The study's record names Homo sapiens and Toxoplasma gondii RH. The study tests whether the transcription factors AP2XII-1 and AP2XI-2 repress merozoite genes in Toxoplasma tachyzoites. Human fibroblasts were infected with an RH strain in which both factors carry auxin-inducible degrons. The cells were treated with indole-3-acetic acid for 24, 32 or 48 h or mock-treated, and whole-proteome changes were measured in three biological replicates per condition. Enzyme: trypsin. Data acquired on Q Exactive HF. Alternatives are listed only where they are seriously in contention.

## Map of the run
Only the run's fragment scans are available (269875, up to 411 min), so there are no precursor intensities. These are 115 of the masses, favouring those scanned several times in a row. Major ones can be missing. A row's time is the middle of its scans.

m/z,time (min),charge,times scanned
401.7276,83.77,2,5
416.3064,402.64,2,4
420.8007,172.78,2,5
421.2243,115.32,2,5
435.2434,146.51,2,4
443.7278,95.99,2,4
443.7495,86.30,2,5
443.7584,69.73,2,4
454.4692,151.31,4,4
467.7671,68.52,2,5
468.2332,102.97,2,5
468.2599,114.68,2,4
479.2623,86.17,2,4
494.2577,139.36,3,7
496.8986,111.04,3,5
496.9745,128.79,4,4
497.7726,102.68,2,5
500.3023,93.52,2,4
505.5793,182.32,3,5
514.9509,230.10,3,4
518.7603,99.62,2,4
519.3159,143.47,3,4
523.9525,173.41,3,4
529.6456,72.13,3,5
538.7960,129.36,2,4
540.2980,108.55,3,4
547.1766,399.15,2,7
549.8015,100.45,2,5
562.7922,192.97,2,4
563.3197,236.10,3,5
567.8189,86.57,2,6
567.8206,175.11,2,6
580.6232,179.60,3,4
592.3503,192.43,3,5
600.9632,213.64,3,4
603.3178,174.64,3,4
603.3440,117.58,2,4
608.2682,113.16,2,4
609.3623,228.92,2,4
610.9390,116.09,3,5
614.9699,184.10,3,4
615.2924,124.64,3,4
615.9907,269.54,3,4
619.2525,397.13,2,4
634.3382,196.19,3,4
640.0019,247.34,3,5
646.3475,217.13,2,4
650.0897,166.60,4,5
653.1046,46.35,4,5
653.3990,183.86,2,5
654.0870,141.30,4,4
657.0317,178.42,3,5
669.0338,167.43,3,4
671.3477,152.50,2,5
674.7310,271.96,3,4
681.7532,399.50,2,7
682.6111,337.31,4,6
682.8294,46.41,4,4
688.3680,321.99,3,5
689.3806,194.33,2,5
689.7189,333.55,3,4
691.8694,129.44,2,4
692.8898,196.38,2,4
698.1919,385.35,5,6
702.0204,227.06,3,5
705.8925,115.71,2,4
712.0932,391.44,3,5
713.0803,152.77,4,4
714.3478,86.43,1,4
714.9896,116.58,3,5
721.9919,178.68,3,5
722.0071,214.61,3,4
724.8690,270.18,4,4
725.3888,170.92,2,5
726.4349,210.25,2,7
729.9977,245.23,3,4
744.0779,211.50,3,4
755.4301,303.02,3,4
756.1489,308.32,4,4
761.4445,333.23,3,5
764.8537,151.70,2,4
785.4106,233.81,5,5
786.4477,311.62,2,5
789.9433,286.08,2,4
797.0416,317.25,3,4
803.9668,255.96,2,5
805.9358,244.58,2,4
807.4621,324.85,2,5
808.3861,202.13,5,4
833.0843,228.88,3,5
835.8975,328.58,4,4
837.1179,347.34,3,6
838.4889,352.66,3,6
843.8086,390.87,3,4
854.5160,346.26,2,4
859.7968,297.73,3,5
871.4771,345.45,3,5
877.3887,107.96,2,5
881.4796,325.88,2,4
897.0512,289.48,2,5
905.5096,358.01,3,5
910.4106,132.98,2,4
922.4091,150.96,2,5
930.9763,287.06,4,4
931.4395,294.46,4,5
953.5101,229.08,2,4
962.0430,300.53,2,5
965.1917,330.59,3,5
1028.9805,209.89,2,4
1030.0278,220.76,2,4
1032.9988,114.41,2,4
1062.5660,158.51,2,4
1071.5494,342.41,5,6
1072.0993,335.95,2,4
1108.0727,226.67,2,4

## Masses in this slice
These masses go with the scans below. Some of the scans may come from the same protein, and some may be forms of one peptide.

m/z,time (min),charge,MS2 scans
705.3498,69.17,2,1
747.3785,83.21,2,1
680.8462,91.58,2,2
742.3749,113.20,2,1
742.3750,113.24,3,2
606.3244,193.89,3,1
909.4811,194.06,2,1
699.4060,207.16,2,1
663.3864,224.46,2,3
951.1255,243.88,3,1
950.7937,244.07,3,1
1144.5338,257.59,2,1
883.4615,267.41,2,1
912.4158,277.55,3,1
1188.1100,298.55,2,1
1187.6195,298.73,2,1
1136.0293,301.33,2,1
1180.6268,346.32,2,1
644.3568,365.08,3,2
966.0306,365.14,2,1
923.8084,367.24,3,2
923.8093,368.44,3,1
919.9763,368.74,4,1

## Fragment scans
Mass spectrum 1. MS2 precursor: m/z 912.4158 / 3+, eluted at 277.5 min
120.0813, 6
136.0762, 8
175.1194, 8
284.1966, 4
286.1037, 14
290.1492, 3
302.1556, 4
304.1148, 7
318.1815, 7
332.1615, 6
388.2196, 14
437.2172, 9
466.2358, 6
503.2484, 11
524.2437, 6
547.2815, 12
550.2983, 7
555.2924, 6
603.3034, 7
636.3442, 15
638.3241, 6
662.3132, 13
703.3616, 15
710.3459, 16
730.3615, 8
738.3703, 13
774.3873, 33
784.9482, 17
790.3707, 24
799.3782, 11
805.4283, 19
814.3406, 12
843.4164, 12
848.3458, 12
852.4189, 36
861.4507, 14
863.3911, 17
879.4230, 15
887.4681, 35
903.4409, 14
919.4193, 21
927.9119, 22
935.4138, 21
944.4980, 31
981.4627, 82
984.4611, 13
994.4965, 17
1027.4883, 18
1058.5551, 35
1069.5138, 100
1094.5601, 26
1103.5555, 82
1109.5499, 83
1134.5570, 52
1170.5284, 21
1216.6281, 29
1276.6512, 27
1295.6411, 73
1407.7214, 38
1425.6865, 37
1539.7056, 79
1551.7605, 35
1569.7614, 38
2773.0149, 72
Shortlist:
* SSEYMGLLEWDEWKENTSIFDR 99%
From: AP-1 complex subunit gamma (BN1205_098730, B6K954, Toxoplasma gondii)
Fragment ions:
| m/z | ion |
|---|---|
| 120.08 | imm F |
| 136.08 | imm Y |
| 175.12 | y1 |
| 284.20 | int(GLL) |
| 286.10 | b3-18 |
| 290.15 | y2 |
| 302.16 | int(MGL) |
| 304.11 | b3 |
| 437.22 | y3 |
| 550.30 | y4 |
| 555.29 | y9^2 |
| 738.37 | y6 |
| 852.42 | y7 |
| 863.39 | y13^2 |
| 919.42 | y14-17^2 |
| 927.91 | y14^2 |
| 981.46 | y8 |
| 984.46 | y15^2 |
| 1069.51 | y17^2 |
| 1109.55 | y9 |
| 1295.64 | y10 |
| 1539.71 | y12 |

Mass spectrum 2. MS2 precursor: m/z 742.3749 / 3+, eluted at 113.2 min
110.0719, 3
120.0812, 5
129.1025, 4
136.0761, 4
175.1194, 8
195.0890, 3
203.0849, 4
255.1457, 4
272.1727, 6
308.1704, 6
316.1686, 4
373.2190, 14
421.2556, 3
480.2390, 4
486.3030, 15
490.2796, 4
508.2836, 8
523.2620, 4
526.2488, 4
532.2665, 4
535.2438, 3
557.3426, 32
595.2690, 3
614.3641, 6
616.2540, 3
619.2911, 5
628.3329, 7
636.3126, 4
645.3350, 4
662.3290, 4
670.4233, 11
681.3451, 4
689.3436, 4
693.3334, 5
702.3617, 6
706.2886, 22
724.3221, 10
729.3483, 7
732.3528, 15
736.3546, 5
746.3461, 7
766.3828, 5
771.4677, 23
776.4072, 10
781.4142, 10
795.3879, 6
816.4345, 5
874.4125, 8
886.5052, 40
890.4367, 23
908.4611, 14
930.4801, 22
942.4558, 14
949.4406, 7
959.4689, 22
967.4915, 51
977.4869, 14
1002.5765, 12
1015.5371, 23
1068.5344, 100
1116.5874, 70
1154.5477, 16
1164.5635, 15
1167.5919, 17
Shortlist:
* GHLLSPNGGGSMTEDTLAITPR with an M+1 precursor 99%
From: AP-1 complex subunit gamma (BN1205_098730, B6K954, Toxoplasma gondii)
Fragment ions:
| m/z | ion |
|---|---|
| 110.07 | imm H |
| 175.12 | y1 |
| 195.09 | b2 |
| 255.15 | y2-17 |
| 272.17 | y2 |
| 308.17 | b3 |
| 373.22 | y3 |
| 421.26 | b4 |
| 480.24 | b11-18^2 |
| 486.30 | y4 |
| 490.28 | b5-18 |
| 508.28 | b5 |
| 557.34 | y5 |
| 670.42 | y6 |
| 702.36 | b7-17 |
| 736.35 | prec-17^3 |
| 771.47 | y7 |
| 776.41 | b8 |
| 886.51 | y8 |
| 890.44 | b10 |
| 959.47 | b11-18 |
| 977.49 | b11 |
| 1015.54 | y9 |
| 1116.59 | y10 |

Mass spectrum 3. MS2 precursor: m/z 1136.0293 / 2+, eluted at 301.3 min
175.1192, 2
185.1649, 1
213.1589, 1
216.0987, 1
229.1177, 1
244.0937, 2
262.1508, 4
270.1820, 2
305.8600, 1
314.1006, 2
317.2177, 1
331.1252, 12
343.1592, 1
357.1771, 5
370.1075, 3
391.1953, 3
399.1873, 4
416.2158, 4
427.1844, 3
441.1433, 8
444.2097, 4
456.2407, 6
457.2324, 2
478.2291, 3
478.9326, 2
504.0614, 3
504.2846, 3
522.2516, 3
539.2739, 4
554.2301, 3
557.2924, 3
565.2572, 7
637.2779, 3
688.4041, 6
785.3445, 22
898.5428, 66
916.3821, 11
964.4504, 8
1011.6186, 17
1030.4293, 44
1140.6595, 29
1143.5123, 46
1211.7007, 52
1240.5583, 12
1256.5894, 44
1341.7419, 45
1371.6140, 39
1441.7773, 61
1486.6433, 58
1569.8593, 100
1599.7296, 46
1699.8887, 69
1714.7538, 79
Shortlist:
* TNDLLDLDDLLNMGYSSESR 99%
From: AP-1 complex subunit gamma (BN1205_098730, B6K954, Toxoplasma gondii)
Fragment ions:
| m/z | ion |
|---|---|
| 175.12 | y1 |
| 216.10 | b2 |
| 229.12 | int(DL) |
| 262.15 | y2 |
| 314.10 | b3-17 |
| 331.13 | b3 |
| 343.16 | int(NDL) |
| 391.20 | y3 |
| 416.22 | a4 |
| 427.18 | b4-17 |
| 444.21 | b4 |
| 457.23 | int(DLLD) |
| 478.23 | y4 |
| 557.29 | b5 |
| 565.26 | y5 |
| 785.34 | y7 |
| 916.38 | y8 |
| 1030.43 | y9 |
| 1143.51 | y10 |
| 1256.59 | y11 |
| 1371.61 | y12 |
| 1486.64 | y13 |
| 1599.73 | y14 |
| 1714.75 | y15 |

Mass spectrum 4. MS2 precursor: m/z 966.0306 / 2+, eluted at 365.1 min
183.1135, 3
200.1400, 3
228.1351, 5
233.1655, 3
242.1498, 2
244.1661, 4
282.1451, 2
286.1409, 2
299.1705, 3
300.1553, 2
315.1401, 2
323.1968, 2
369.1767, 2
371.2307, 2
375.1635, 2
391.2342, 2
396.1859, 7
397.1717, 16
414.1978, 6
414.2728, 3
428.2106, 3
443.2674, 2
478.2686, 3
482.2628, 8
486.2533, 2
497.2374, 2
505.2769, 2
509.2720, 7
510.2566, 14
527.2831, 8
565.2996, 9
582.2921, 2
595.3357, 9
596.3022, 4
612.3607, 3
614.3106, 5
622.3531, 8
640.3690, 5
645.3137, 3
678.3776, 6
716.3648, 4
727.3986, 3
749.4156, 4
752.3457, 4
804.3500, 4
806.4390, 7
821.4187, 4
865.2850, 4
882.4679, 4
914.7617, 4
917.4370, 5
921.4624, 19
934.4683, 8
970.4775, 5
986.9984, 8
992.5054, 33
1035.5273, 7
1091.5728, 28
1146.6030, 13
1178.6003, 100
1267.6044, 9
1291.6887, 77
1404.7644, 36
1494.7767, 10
Shortlist:
* QVADLLISVADQLSSFPK 99%
From: AP-1 complex subunit gamma (BN1205_098730, B6K954, Toxoplasma gondii)
Fragment ions:
| m/z | ion |
|---|---|
| 200.14 | a2 |
| 228.14 | b2 |
| 242.15 | int(QL) |
| 244.17 | y2 |
| 282.15 | b3-17 |
| 286.14 | int(VAD) |
| 299.17 | b3 |
| 300.16 | int(ADL) |
| 371.23 | int(ISVA) |
| 391.23 | y3 |
| 396.19 | b4-18 |
| 397.17 | b4-17 |
| 414.20 | b4 |
| 428.21 | int(ADQL) |
| 478.27 | y4 |
| 509.27 | b5-18 |
| 510.26 | b5-17 |
| 527.28 | b5 |
| 565.30 | y5 |
| 622.35 | b6-18 |
| 640.37 | b6 |
| 678.38 | y6 |
| 806.44 | y7 |
| 921.46 | y8 |
| 992.51 | y9 |
| 1091.57 | y10 |
| 1178.60 | y11 |
| 1291.69 | y12 |
| 1404.76 | y13 |

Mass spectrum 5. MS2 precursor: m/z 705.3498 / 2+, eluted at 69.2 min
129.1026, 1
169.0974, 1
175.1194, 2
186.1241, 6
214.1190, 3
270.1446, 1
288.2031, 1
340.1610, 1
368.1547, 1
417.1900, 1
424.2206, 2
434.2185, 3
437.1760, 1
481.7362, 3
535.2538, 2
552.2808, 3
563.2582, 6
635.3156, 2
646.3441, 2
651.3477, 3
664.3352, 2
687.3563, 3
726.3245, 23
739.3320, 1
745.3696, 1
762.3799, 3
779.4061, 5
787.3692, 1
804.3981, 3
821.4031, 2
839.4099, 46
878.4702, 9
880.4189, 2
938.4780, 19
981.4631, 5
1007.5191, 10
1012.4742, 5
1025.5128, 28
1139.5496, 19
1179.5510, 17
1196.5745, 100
Shortlist:
* NVGNSVLYEC[+57.0215]VR 99%
From: AP-1 complex subunit gamma (BN1205_098730, B6K954, Toxoplasma gondii)
Fragment ions:
| m/z | ion |
|---|---|
| 175.12 | y1 |
| 186.12 | a2 |
| 214.12 | b2 |
| 368.15 | b4-17 |
| 417.19 | y3-17 |
| 434.22 | y3 |
| 563.26 | y4 |
| 726.32 | y5 |
| 821.40 | y6-18 |
| 839.41 | y6 |
| 938.48 | y7 |
| 1025.51 | y8 |
| 1139.55 | y9 |
| 1179.55 | y10-17 |
| 1196.57 | y10 |

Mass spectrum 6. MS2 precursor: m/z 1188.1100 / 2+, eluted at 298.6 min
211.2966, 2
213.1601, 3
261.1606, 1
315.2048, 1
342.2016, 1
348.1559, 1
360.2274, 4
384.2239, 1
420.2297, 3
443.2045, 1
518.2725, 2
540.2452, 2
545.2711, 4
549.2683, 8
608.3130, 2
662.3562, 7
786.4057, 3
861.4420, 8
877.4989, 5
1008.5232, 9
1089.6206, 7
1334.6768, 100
Shortlist:
* VLFISM[+15.9949]LGYPTQFAQLEC[+57.0215]LK with an M+1 precursor 90%
From: AP-1 complex subunit gamma (BN1205_098730, B6K954, Toxoplasma gondii)
Fragment ions:
| m/z | ion |
|---|---|
| 213.16 | b2 |
| 261.16 | int(LF) |
| 360.23 | b3 |
| 420.23 | y3 |
| 545.27 | int(PTQFA) |
| 549.27 | y4 |
| 662.36 | y5 |
| 861.44 | y7 |
| 877.50 | b8 |
| 1008.52 | y8 |
| 1334.68 | y11 |

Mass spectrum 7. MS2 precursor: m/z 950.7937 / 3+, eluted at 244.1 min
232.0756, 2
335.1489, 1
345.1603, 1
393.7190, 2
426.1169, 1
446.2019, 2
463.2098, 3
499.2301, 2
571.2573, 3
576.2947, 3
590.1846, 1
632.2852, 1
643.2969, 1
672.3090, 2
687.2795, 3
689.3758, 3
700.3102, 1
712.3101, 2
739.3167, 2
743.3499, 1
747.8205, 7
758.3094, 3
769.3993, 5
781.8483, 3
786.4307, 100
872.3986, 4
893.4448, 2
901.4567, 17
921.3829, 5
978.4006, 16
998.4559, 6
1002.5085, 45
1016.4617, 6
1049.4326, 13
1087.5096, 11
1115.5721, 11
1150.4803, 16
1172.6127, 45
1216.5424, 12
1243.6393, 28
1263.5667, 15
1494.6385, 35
Shortlist:
* AC[+57.0215]LTAGYAHAAEYDIAGITDPLLQC[+57.0215]R 99%
From: AP-1 complex subunit gamma (BN1205_098730, B6K954, Toxoplasma gondii)
Fragment ions:
| m/z | ion |
|---|---|
| 232.08 | b2 |
| 335.15 | y2 |
| 345.16 | b3 |
| 393.72 | y6^2 |
| 446.20 | b4 |
| 463.21 | y3 |
| 499.23 | b5-18 |
| 576.29 | y4 |
| 689.38 | y5 |
| 747.82 | b14^2 |
| 769.40 | y6-17 |
| 786.43 | y6 |
| 901.46 | y7 |
| 998.46 | b10-18 |
| 1002.51 | y8 |
| 1016.46 | b10 |
| 1087.51 | b11 |
| 1172.61 | y10 |
| 1216.54 | b12 |
| 1243.64 | y11 |
| 1494.64 | b14 |

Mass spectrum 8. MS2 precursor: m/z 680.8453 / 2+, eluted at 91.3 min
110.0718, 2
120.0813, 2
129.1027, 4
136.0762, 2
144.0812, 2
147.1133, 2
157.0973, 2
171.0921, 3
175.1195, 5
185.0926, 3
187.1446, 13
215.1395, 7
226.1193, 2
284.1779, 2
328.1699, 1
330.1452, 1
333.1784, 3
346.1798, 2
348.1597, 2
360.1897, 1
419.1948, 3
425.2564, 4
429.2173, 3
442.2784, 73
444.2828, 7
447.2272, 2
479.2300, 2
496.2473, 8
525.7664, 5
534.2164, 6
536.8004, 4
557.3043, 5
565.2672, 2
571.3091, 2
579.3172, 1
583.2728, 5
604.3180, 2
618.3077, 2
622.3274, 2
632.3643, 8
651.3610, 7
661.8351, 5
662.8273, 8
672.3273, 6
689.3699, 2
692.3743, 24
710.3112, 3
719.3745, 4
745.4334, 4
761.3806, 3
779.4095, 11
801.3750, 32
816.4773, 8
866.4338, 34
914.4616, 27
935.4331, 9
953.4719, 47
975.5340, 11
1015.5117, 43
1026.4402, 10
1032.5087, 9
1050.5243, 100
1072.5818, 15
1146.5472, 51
Shortlist:
* TIMTIEDDPGLR 99%
From: AP-1 complex subunit gamma (BN1205_098730, B6K954, Toxoplasma gondii)
Fragment ions:
| m/z | ion |
|---|---|
| 175.12 | y1 |
| 187.14 | a2 |
| 215.14 | b2 |
| 328.17 | b3-18 |
| 346.18 | b3 |
| 425.26 | y4-17 |
| 429.22 | b4-18 |
| 442.28 | y4 |
| 447.23 | b4 |
| 557.30 | y5 |
| 565.27 | y10-17^2 |
| 672.33 | y6 |
| 801.38 | y7 |
| 914.46 | y8 |
| 1015.51 | y9 |
| 1146.55 | y10 |

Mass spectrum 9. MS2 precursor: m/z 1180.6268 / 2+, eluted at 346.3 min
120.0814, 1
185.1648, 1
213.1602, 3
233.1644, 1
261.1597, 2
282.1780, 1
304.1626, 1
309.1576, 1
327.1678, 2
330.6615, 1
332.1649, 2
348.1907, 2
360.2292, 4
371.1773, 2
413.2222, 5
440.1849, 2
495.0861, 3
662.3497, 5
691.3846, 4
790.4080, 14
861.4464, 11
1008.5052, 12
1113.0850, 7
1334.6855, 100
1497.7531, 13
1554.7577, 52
Shortlist:
* VLFISMLGYPTQFAQLEC[+57.0215]LK with an M+2 precursor 90%
From: AP-1 complex subunit gamma (BN1205_098730, B6K954, Toxoplasma gondii)
Fragment ions:
| m/z | ion |
|---|---|
| 120.08 | imm F |
| 185.16 | a2 |
| 213.16 | b2 |
| 233.16 | int(LF-28) |
| 261.16 | int(LF) |
| 327.17 | int(PTQ) |
| 332.16 | int(ISM) |
| 348.19 | int(FIS) |
| 360.23 | b3 |
| 662.35 | y5 |
| 691.38 | b6 |
| 790.41 | y6 |
| 861.45 | y7 |
| 1008.51 | y8 |
| 1334.69 | y11 |
| 1497.75 | b13 |
| 1554.76 | y13 |

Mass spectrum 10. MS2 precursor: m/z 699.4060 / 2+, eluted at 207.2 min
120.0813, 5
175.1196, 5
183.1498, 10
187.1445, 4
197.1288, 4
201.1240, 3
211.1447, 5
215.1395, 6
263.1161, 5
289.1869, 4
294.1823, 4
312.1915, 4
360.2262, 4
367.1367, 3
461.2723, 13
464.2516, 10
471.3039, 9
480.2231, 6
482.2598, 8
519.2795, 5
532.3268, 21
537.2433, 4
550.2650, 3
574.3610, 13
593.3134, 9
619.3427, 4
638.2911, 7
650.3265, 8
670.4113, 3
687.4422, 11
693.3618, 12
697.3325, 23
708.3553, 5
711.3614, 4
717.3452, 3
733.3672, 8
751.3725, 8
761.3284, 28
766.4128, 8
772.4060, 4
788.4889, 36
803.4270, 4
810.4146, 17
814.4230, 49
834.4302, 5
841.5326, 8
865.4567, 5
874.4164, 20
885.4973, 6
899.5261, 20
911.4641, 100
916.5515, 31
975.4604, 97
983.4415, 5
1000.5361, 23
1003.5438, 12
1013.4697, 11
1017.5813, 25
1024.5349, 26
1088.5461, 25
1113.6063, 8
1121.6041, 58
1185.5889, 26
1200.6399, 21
Shortlist:
* [-17.0265]-QGVLTQTLLTAAAK 99%
From: AP-1 complex subunit gamma (BN1205_098730, B6K954, Toxoplasma gondii)
Fragment ions:
| m/z | ion |
|---|---|
| 201.12 | y2-17 |
| 289.19 | y3 |
| 360.23 | y4 |
| 461.27 | y5 |
| 464.25 | b5-18 |
| 482.26 | b5 |
| 574.36 | y6 |
| 670.41 | y7-17 |
| 687.44 | y7 |
| 693.36 | b7-18 |
| 711.36 | b7 |
| 788.49 | y8 |
| 899.53 | y9-17 |
| 916.55 | y9 |
| 1017.58 | y10 |
Looks chimeric with: LTPITIFM[+15.9949]EYR/2 at m/z 700.37, with y1 175.12, b2 215.14, b3 312.19, y5 761.33, y6 874.42, y7 975.46, y8 1088.55

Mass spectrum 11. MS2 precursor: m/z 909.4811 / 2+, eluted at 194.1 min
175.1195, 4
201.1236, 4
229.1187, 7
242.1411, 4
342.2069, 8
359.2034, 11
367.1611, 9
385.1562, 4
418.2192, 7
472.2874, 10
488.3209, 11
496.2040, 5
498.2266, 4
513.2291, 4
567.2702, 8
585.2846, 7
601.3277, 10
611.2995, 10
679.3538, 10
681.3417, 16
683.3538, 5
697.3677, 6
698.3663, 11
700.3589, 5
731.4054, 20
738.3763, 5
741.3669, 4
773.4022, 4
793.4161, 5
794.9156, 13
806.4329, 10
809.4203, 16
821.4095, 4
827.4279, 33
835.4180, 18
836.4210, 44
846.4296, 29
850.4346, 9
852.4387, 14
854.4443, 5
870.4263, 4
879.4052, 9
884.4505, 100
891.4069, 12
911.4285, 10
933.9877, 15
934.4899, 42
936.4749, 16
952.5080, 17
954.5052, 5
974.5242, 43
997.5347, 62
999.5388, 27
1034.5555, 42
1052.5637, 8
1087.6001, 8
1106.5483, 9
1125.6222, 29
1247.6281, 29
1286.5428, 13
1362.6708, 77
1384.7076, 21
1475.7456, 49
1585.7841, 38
Shortlist:
* DILLDC[+57.0215]LKDQDLSLR with an M+1 precursor 99%
From: AP-1 complex subunit gamma (BN1205_098730, B6K954, Toxoplasma gondii)
Fragment ions:
| m/z | ion |
|---|---|
| 175.12 | y1 |
| 201.12 | a2 |
| 229.12 | b2 |
| 342.21 | b3 |
| 488.32 | y4 |
| 731.41 | y6 |
| 738.38 | y12^2 |
| 794.92 | y13^2 |
| 846.43 | y7 |
| 954.51 | b8-17 |
| 974.52 | y8 |
| 1087.60 | y9 |
| 1247.63 | y10 |
| 1362.67 | y11 |
| 1475.75 | y12 |

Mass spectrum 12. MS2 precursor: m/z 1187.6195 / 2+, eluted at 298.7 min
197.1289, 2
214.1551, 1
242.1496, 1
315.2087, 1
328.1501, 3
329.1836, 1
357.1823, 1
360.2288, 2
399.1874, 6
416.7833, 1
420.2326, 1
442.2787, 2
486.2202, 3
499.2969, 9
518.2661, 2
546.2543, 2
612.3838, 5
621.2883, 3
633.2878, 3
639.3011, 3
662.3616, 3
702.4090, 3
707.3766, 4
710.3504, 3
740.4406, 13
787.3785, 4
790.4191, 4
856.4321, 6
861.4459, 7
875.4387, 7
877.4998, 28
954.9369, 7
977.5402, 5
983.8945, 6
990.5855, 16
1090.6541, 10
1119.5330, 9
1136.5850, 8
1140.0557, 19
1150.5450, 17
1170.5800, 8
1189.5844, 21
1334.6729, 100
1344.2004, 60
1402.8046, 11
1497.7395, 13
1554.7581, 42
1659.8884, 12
Shortlist:
* VLFISM[+15.9949]LGYPTQFAQLEC[+57.0215]LK 99%
From: AP-1 complex subunit gamma (BN1205_098730, B6K954, Toxoplasma gondii)
Fragment ions:
| m/z | ion |
|---|---|
| 360.23 | b3 |
| 420.23 | y3 |
| 662.36 | y5 |
| 707.38 | b6 |
| 790.42 | y6 |
| 861.45 | y7 |
| 877.50 | b8 |
| 1119.53 | y9-17 |
| 1136.59 | y9 |
| 1334.67 | y11 |
| 1497.74 | y12 |
| 1554.76 | y13 |
Looks chimeric with: QLSPTEAFPVLVGDMDNSGSLNAQVIHQLGPGLR/3 at m/z 1187.62, with b2 242.15, b3 329.18, y4 442.28, y5 499.30, y6 612.38, y7 740.44, y9 990.59

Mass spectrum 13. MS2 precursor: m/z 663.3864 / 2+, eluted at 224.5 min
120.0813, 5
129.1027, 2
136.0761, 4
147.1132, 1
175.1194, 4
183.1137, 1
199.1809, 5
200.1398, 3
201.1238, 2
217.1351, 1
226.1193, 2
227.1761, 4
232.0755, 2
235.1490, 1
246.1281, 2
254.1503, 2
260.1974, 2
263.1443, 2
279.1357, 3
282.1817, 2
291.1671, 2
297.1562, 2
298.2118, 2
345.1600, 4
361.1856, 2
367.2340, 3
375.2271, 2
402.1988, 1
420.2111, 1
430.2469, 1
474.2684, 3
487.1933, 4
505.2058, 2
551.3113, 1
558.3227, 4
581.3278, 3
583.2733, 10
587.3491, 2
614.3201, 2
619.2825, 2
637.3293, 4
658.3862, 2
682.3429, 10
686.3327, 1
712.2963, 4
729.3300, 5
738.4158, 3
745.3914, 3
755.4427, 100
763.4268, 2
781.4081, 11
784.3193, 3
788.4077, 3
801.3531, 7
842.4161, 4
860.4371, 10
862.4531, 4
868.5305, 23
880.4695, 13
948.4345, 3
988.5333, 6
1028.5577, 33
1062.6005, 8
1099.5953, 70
Shortlist:
* LLAC[+57.0215]LPALLADR 99%
From: AP-1 complex subunit gamma (BN1205_098730, B6K954, Toxoplasma gondii)
Fragment ions:
| m/z | ion |
|---|---|
| 175.12 | y1 |
| 199.18 | a2 |
| 227.18 | b2 |
| 232.08 | int(AC[+57.0215]) |
| 282.18 | int(LPA) |
| 298.21 | b3 |
| 345.16 | int(LAC[+57.0215]) |
| 361.19 | y3 |
| 474.27 | y4 |
| 581.33 | int(PALLAD) |
| 587.35 | y5 |
| 658.39 | y6 |
| 738.42 | y7-17 |
| 755.44 | y7 |
| 868.53 | y8 |
| 1028.56 | y9 |
| 1099.60 | y10 |
Looks chimeric with: QNFDPQAFYVVVYEGSK/3 at m/z 664.32, with y1 147.11, y3 291.17, y4 420.21, b4 505.21, y5 583.27, y6 682.34, y7 781.41, b7 801.35

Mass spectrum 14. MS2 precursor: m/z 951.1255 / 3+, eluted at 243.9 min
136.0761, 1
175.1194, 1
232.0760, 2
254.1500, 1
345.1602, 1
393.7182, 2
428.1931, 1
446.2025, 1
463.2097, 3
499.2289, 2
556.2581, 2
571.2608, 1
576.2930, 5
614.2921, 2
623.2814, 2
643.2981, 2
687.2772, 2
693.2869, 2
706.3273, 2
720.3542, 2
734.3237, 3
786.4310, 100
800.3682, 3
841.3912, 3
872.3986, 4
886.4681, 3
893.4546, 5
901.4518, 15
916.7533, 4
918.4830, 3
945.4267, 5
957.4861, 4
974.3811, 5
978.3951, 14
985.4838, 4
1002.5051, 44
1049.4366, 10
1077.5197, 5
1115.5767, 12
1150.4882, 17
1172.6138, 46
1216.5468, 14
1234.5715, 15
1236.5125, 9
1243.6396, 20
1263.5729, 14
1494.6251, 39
Shortlist:
* AC[+57.0215]LTAGYAHAAEYDIAGITDPLLQC[+57.0215]R with an M+1 precursor 99%
From: AP-1 complex subunit gamma (BN1205_098730, B6K954, Toxoplasma gondii)
Fragment ions:
| m/z | ion |
|---|---|
| 136.08 | imm Y |
| 175.12 | y1 |
| 232.08 | b2 |
| 345.16 | b3 |
| 393.72 | y6^2 |
| 428.19 | b4-18 |
| 446.20 | b4 |
| 463.21 | y3 |
| 499.23 | b5-18 |
| 556.26 | b6-18 |
| 576.29 | y4 |
| 786.43 | y6 |
| 901.45 | y7 |
| 945.43 | b9 |
| 985.48 | y8-17 |
| 1002.51 | y8 |
| 1115.58 | y9 |
| 1172.61 | y10 |
| 1216.55 | b12 |
| 1243.64 | y11 |
| 1494.63 | b14 |

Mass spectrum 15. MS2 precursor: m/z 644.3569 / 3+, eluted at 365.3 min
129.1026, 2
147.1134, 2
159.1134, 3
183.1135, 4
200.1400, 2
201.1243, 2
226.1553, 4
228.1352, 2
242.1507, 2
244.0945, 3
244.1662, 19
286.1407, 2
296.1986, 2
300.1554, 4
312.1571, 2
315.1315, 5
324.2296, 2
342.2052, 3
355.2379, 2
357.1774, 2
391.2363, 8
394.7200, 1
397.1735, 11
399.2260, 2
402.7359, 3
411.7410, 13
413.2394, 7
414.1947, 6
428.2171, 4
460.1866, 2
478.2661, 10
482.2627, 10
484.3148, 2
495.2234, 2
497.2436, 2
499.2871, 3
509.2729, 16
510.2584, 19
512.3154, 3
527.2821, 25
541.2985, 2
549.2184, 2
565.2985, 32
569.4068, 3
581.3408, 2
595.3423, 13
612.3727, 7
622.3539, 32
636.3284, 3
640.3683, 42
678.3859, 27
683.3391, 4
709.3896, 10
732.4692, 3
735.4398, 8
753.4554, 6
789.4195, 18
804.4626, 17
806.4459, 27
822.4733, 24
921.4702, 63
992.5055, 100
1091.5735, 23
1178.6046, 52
Same neutral mass as scan 4, at another charge and at about the same time. Shared peaks include that scan's y4, y5, y6, y7, y8, y9, y10 and y11.
Shortlist:
* QVADLLISVADQLSSFPK 99%
From: AP-1 complex subunit gamma (BN1205_098730, B6K954, Toxoplasma gondii)
Fragment ions:
| m/z | ion |
|---|---|
| 129.10 | y1-18 |
| 147.11 | y1 |
| 183.11 | int(IS-18) |
| 200.14 | a2 |
| 201.12 | int(IS) |
| 226.16 | y2-18 |
| 228.14 | b2 |
| 242.15 | int(QL) |
| 244.09 | int(DQ) |
| 244.17 | y2 |
| 286.14 | int(VAD) |
| 300.16 | int(ADL) |
| 315.13 | int(ADQ) |
| 342.21 | int(DLL) |
| 357.18 | int(DQL) |
| 391.24 | y3 |
| 394.72 | y7-18^2 |
| 397.17 | b4-17 |
| 399.23 | int(VADL) |
| 413.24 | int(ADLL) |
| 414.19 | b4 |
| 428.22 | int(ADQL) |
| 478.27 | y4 |
| 499.29 | a5 |
| 509.27 | b5-18 |
| 510.26 | b5-17 |
| 527.28 | b5 |
| 565.30 | y5 |
| 612.37 | a6 |
| 622.35 | b6-18 |
| 640.37 | b6 |
| 678.39 | y6 |
| 735.44 | b7-18 |
| 753.46 | b7 |
| 789.42 | y7-17 |
| 806.45 | y7 |
| 822.47 | b8-18 |
| 921.47 | y8 |
| 992.51 | y9 |
| 1091.57 | y10 |
| 1178.60 | y11 |

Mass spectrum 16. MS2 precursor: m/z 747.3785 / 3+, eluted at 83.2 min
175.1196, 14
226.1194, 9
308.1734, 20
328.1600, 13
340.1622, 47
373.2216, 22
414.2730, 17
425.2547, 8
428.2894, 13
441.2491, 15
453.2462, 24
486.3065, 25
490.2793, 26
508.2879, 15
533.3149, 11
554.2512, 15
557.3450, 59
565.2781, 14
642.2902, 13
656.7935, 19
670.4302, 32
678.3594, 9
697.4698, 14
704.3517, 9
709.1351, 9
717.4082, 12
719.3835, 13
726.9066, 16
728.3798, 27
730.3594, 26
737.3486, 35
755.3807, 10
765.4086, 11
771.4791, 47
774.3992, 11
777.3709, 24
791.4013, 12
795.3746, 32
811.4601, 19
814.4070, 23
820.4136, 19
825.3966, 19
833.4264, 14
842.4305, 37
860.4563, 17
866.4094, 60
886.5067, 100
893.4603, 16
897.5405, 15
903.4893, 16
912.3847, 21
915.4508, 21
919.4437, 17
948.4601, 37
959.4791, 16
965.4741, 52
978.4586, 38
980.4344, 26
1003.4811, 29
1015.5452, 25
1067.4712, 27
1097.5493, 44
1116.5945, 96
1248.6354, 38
Shortlist:
* GHLLSPNGGGSM[+15.9949]TEDTLAITPR 90%
From: AP-1 complex subunit gamma (BN1205_098730, B6K954, Toxoplasma gondii)
Fragment ions:
| m/z | ion |
|---|---|
| 175.12 | y1 |
| 308.17 | b3 |
| 373.22 | y3 |
| 486.31 | y4 |
| 490.28 | b5-18 |
| 508.29 | b5 |
| 554.25 | b12-17^2 |
| 557.35 | y5 |
| 670.43 | y6 |
| 704.35 | y13^2 |
| 719.38 | b7 |
| 771.48 | y7 |
| 833.43 | b9 |
| 886.51 | y8 |
| 959.48 | b11-18 |
| 1015.55 | y9 |
| 1116.59 | y10 |

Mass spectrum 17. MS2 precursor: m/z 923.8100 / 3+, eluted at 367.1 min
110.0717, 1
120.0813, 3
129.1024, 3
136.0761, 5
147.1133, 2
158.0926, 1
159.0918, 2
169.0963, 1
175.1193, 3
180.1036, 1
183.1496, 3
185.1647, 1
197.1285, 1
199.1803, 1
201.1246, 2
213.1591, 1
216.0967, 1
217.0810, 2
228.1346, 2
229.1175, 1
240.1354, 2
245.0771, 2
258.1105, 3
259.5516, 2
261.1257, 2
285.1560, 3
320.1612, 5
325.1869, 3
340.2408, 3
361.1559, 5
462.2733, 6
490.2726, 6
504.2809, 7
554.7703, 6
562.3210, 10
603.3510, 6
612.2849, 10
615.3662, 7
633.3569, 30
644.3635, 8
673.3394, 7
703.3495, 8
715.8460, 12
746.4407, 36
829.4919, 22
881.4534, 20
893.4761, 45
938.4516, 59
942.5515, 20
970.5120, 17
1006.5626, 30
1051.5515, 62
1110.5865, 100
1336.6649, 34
Shortlist:
* VGYLGLSC[+57.0215]LLDEQSEVLM[+15.9949]LATNSIK 90%
From: AP-1 complex subunit gamma (BN1205_098730, B6K954, Toxoplasma gondii)
Fragment ions:
| m/z | ion |
|---|---|
| 129.10 | a2 |
| 136.08 | imm Y |
| 147.11 | y1 |
| 320.16 | b3 |
| 361.16 | int(LSC[+57.0215]) |
| 562.32 | y5 |
| 603.35 | b6 |
| 633.36 | y6 |
| 746.44 | y7 |
| 893.48 | y8 |
| 1006.56 | y9 |

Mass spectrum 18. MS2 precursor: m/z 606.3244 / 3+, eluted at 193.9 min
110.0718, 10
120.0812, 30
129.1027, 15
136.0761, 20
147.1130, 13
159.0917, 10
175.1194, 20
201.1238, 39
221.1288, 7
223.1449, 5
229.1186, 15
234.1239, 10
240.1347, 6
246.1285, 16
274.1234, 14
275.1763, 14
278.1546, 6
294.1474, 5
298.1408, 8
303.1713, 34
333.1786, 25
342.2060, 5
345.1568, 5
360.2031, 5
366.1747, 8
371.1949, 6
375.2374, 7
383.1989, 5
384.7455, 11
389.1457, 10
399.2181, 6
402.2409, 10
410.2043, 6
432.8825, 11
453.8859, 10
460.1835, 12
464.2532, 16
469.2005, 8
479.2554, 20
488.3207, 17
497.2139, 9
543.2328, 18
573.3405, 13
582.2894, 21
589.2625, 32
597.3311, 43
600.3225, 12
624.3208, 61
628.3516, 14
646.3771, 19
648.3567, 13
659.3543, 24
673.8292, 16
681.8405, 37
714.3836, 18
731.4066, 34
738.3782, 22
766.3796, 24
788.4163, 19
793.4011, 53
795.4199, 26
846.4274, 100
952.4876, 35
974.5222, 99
Shortlist:
* DILLDC[+57.0215]LKDQDLSLR 99%
From: AP-1 complex subunit gamma (BN1205_098730, B6K954, Toxoplasma gondii)
Fragment ions:
| m/z | ion |
|---|---|
| 175.12 | y1 |
| 201.12 | a2 |
| 229.12 | b2 |
| 342.21 | b3 |
| 375.24 | y3 |
| 479.26 | y8-17^2 |
| 488.32 | y4 |
| 600.32 | prec-18^3 |
| 624.32 | y10^2 |
| 681.84 | y11^2 |
| 714.38 | y6-17 |
| 731.41 | y6 |
| 738.38 | y12^2 |
| 846.43 | y7 |
| 974.52 | y8 |

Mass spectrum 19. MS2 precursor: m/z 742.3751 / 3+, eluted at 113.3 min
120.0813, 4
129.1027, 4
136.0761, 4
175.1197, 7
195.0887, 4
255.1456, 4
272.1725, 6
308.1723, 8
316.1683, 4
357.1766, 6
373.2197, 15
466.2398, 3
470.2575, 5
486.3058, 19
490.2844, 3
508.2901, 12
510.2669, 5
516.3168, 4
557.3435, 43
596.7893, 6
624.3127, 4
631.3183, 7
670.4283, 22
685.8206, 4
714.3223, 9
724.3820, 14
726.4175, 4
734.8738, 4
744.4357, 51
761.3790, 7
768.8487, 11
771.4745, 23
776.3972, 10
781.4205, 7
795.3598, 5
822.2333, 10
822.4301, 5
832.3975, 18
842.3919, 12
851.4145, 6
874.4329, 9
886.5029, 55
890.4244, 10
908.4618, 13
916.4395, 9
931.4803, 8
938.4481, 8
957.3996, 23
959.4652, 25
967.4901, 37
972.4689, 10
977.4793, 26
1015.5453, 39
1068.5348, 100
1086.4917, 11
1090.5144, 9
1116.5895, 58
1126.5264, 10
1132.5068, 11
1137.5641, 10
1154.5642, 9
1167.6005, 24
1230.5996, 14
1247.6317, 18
Shortlist:
* GHLLSPNGGGSMTEDTLAITPR with an M+1 precursor 99%
From: AP-1 complex subunit gamma (BN1205_098730, B6K954, Toxoplasma gondii)
Fragment ions:
| m/z | ion |
|---|---|
| 175.12 | y1 |
| 195.09 | b2 |
| 255.15 | y2-17 |
| 272.17 | y2 |
| 308.17 | b3 |
| 373.22 | y3 |
| 486.31 | y4 |
| 490.28 | b5-18 |
| 508.29 | b5 |
| 557.34 | y5 |
| 624.31 | y11^2 |
| 670.43 | y6 |
| 768.85 | b16-18^2 |
| 771.47 | y7 |
| 886.50 | y8 |
| 959.47 | b11-18 |
| 977.48 | b11 |
| 1015.55 | y9 |
| 1090.51 | b12-18 |
| 1116.59 | y10 |
| 1230.60 | y11-17 |
| 1247.63 | y11 |

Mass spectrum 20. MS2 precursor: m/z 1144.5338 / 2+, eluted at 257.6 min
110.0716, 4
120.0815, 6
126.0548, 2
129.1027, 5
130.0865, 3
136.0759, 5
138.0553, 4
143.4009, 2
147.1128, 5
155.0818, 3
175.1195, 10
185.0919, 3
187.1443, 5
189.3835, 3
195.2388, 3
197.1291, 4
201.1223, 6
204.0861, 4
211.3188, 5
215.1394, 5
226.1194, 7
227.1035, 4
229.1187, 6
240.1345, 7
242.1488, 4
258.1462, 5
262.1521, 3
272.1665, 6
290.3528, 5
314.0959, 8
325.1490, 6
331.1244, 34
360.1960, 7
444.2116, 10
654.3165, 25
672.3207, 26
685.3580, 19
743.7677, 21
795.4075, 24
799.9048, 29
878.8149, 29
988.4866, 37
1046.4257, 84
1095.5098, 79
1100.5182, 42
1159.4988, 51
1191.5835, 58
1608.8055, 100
Shortlist:
* TNDLLDLDDLLNM[+15.9949]GYSSESR with an M+1 precursor 75%
* another sequence or form 25%
From: AP-1 complex subunit gamma (BN1205_098730, B6K954, Toxoplasma gondii), if the peptide is right
Fragment ions:
| m/z | ion |
|---|---|
| 136.08 | imm Y |
| 175.12 | y1 |
| 262.15 | y2 |
| 314.10 | b3-17 |
| 331.12 | b3 |
| 444.21 | b4 |
| 654.32 | b6-18 |
| 672.32 | b6 |
| 1046.43 | y9 |
| 1095.51 | y10-64 |
| 1159.50 | y10 |

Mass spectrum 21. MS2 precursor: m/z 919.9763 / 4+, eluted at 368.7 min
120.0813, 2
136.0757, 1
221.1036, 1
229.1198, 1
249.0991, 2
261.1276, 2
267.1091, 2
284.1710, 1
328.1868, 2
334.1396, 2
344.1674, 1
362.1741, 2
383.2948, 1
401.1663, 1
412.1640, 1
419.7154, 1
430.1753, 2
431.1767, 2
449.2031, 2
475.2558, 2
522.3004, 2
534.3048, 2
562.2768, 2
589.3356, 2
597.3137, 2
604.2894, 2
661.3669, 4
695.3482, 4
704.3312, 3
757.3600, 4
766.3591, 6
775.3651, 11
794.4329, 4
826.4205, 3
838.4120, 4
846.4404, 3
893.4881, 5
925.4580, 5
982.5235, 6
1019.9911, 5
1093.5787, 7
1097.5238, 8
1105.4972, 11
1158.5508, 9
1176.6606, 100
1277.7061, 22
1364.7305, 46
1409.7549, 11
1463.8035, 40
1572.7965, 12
Shortlist:
* LM[+15.9949]TLGGDAVDDAITYSFVDLVVSTPPLHSYVVHK with an M+1 precursor 90%
From: AP-1 complex subunit gamma (BN1205_098730, B6K954, Toxoplasma gondii)
Fragment ions:
| m/z | ion |
|---|---|
| 120.08 | imm F |
| 136.08 | imm Y |
| 229.12 | int(DL) |
| 261.13 | b2 |
| 284.17 | y2 |
| 328.19 | y8^3 |
| 344.17 | b3-18 |
| 362.17 | b3 |
| 401.17 | int(DAVD) |
| 449.20 | int(SFVD) |
| 475.26 | b4 |
| 695.35 | int(PPLHSY) |
| 704.33 | b7 |
| 757.36 | b8-18 |
| 775.37 | b8 |
| 925.46 | b10-64 |
| 1176.66 | y10 |
| 1277.71 | y11 |
| 1364.73 | y12 |
| 1463.80 | y13 |
| 1572.80 | y29^2 |

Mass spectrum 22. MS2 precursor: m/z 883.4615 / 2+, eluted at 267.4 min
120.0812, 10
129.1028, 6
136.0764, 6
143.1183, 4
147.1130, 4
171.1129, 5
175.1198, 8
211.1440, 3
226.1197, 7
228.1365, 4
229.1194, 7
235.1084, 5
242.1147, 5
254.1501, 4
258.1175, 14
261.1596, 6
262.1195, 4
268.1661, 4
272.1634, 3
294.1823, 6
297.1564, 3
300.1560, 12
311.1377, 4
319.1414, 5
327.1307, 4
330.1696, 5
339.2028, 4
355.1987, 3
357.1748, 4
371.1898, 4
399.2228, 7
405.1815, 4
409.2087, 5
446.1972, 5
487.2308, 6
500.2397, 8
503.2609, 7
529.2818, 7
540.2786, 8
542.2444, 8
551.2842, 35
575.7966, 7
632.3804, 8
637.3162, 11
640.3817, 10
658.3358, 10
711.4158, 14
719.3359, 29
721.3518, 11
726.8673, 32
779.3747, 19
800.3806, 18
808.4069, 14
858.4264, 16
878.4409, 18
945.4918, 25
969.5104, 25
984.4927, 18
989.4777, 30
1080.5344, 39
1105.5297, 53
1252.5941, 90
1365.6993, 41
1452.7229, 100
Shortlist:
* AVEVLFC[+57.0215]LITDDNVR with an M+2 precursor 99%
From: AP-1 complex subunit gamma (BN1205_098730, B6K954, Toxoplasma gondii)
Fragment ions:
| m/z | ion |
|---|---|
| 120.08 | imm F |
| 143.12 | a2 |
| 171.11 | b2 |
| 175.12 | y1 |
| 272.16 | a3 |
| 300.16 | b3 |
| 399.22 | b4 |
| 503.26 | y4 |
| 719.34 | y6 |
| 945.49 | y8 |
| 1105.53 | y9 |
| 1252.59 | y10 |
| 1365.70 | y11 |

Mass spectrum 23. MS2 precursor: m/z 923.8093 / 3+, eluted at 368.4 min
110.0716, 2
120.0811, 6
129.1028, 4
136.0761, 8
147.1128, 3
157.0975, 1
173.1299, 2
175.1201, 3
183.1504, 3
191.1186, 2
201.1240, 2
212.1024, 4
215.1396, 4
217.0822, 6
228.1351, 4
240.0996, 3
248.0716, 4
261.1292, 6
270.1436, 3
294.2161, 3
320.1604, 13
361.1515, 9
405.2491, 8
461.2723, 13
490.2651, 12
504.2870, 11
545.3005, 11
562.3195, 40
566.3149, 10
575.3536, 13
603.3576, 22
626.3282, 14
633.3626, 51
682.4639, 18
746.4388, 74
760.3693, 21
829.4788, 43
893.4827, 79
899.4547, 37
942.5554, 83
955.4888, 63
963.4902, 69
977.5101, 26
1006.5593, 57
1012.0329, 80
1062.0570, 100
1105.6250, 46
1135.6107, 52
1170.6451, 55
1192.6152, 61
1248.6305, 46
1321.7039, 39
Same precursor as scan 17. Shared peaks include scan 17's b3, b6, y1, y5, y6, y7, y8 and y9.
Shortlist:
* VGYLGLSC[+57.0215]LLDEQSEVLM[+15.9949]LATNSIK 99%
From: AP-1 complex subunit gamma (BN1205_098730, B6K954, Toxoplasma gondii)
Fragment ions:
| m/z | ion |
|---|---|
| 129.10 | a2 |
| 136.08 | imm Y |
| 147.11 | y1 |
| 157.10 | b2 |
| 173.13 | int(LS-28) |
| 201.12 | int(LS) |
| 217.08 | int(SE) |
| 248.07 | int(SC[+57.0215]) |
| 261.13 | int(LM[+15.9949]) |
| 320.16 | b3 |
| 361.15 | int(LSC[+57.0215]) |
| 461.27 | y4 |
| 490.27 | b5 |
| 545.30 | y5-17 |
| 562.32 | y5 |
| 575.35 | a6 |
| 603.36 | b6 |
| 633.36 | y6 |
| 746.44 | y7 |
| 829.48 | y8-64 |
| 893.48 | y8 |
| 942.56 | y9-64 |
| 963.49 | b9 |
| 1006.56 | y9 |
| 1105.63 | y10 |
| 1321.70 | y12 |

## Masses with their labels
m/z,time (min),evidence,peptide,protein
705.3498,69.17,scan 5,NVGNSVLYEC[+57.0215]VR,AP-1 complex subunit gamma (B6K954)
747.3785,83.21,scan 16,GHLLSPNGGGSM[+15.9949]TEDTLAITPR,AP-1 complex subunit gamma (B6K954)
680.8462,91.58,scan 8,TIMTIEDDPGLR,AP-1 complex subunit gamma (B6K954)
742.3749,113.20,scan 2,GHLLSPNGGGSMTEDTLAITPR with an M+1 precursor,AP-1 complex subunit gamma (B6K954)
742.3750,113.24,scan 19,GHLLSPNGGGSMTEDTLAITPR with an M+1 precursor,AP-1 complex subunit gamma (B6K954)
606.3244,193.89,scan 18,DILLDC[+57.0215]LKDQDLSLR,AP-1 complex subunit gamma (B6K954)
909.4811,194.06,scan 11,DILLDC[+57.0215]LKDQDLSLR with an M+1 precursor,AP-1 complex subunit gamma (B6K954)
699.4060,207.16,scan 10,[-17.0265]-QGVLTQTLLTAAAK,AP-1 complex subunit gamma (B6K954)
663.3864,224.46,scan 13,LLAC[+57.0215]LPALLADR,AP-1 complex subunit gamma (B6K954)
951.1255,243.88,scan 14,AC[+57.0215]LTAGYAHAAEYDIAGITDPLLQC[+57.0215]R with an M+1 precursor,AP-1 complex subunit gamma (B6K954)
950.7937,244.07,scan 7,AC[+57.0215]LTAGYAHAAEYDIAGITDPLLQC[+57.0215]R,AP-1 complex subunit gamma (B6K954)
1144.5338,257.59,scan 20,TNDLLDLDDLLNM[+15.9949]GYSSESR with an M+1 precursor (uncertain),"AP-1 complex subunit gamma (B6K954), if the peptide is right"
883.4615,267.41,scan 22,AVEVLFC[+57.0215]LITDDNVR with an M+2 precursor,AP-1 complex subunit gamma (B6K954)
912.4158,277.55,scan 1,SSEYMGLLEWDEWKENTSIFDR,AP-1 complex subunit gamma (B6K954)
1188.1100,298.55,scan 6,VLFISM[+15.9949]LGYPTQFAQLEC[+57.0215]LK with an M+1 precursor,AP-1 complex subunit gamma (B6K954)
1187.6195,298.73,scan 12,VLFISM[+15.9949]LGYPTQFAQLEC[+57.0215]LK,AP-1 complex subunit gamma (B6K954)
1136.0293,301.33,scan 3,TNDLLDLDDLLNMGYSSESR,AP-1 complex subunit gamma (B6K954)
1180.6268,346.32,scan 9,VLFISMLGYPTQFAQLEC[+57.0215]LK with an M+2 precursor,AP-1 complex subunit gamma (B6K954)
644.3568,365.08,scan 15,QVADLLISVADQLSSFPK,AP-1 complex subunit gamma (B6K954)
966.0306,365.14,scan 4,QVADLLISVADQLSSFPK,AP-1 complex subunit gamma (B6K954)
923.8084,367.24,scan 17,VGYLGLSC[+57.0215]LLDEQSEVLM[+15.9949]LATNSIK,AP-1 complex subunit gamma (B6K954)
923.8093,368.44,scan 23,VGYLGLSC[+57.0215]LLDEQSEVLM[+15.9949]LATNSIK,AP-1 complex subunit gamma (B6K954)
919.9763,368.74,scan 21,LM[+15.9949]TLGGDAVDDAITYSFVDLVVSTPPLHSYVVHK with an M+1 precursor,AP-1 complex subunit gamma (B6K954)

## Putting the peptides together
- Scans 1, 2, 3, 4, 5, 6, 7, 8, 9, 10, 11, 12, 13, 14, 15, 16, 17, 18, 19, 21, 22 and 23: 14 peptides of AP-1 complex subunit gamma (BN1205_098730, B6K954, Toxoplasma gondii). These scans cover residues 51-70, 82-106, 173-184, 223-248, 283-306, 348-362, 365-379, 426-459, 495-534, 537-550, 581-602 and 711-730 of its 1010 residues. Scan 20 may belong here too.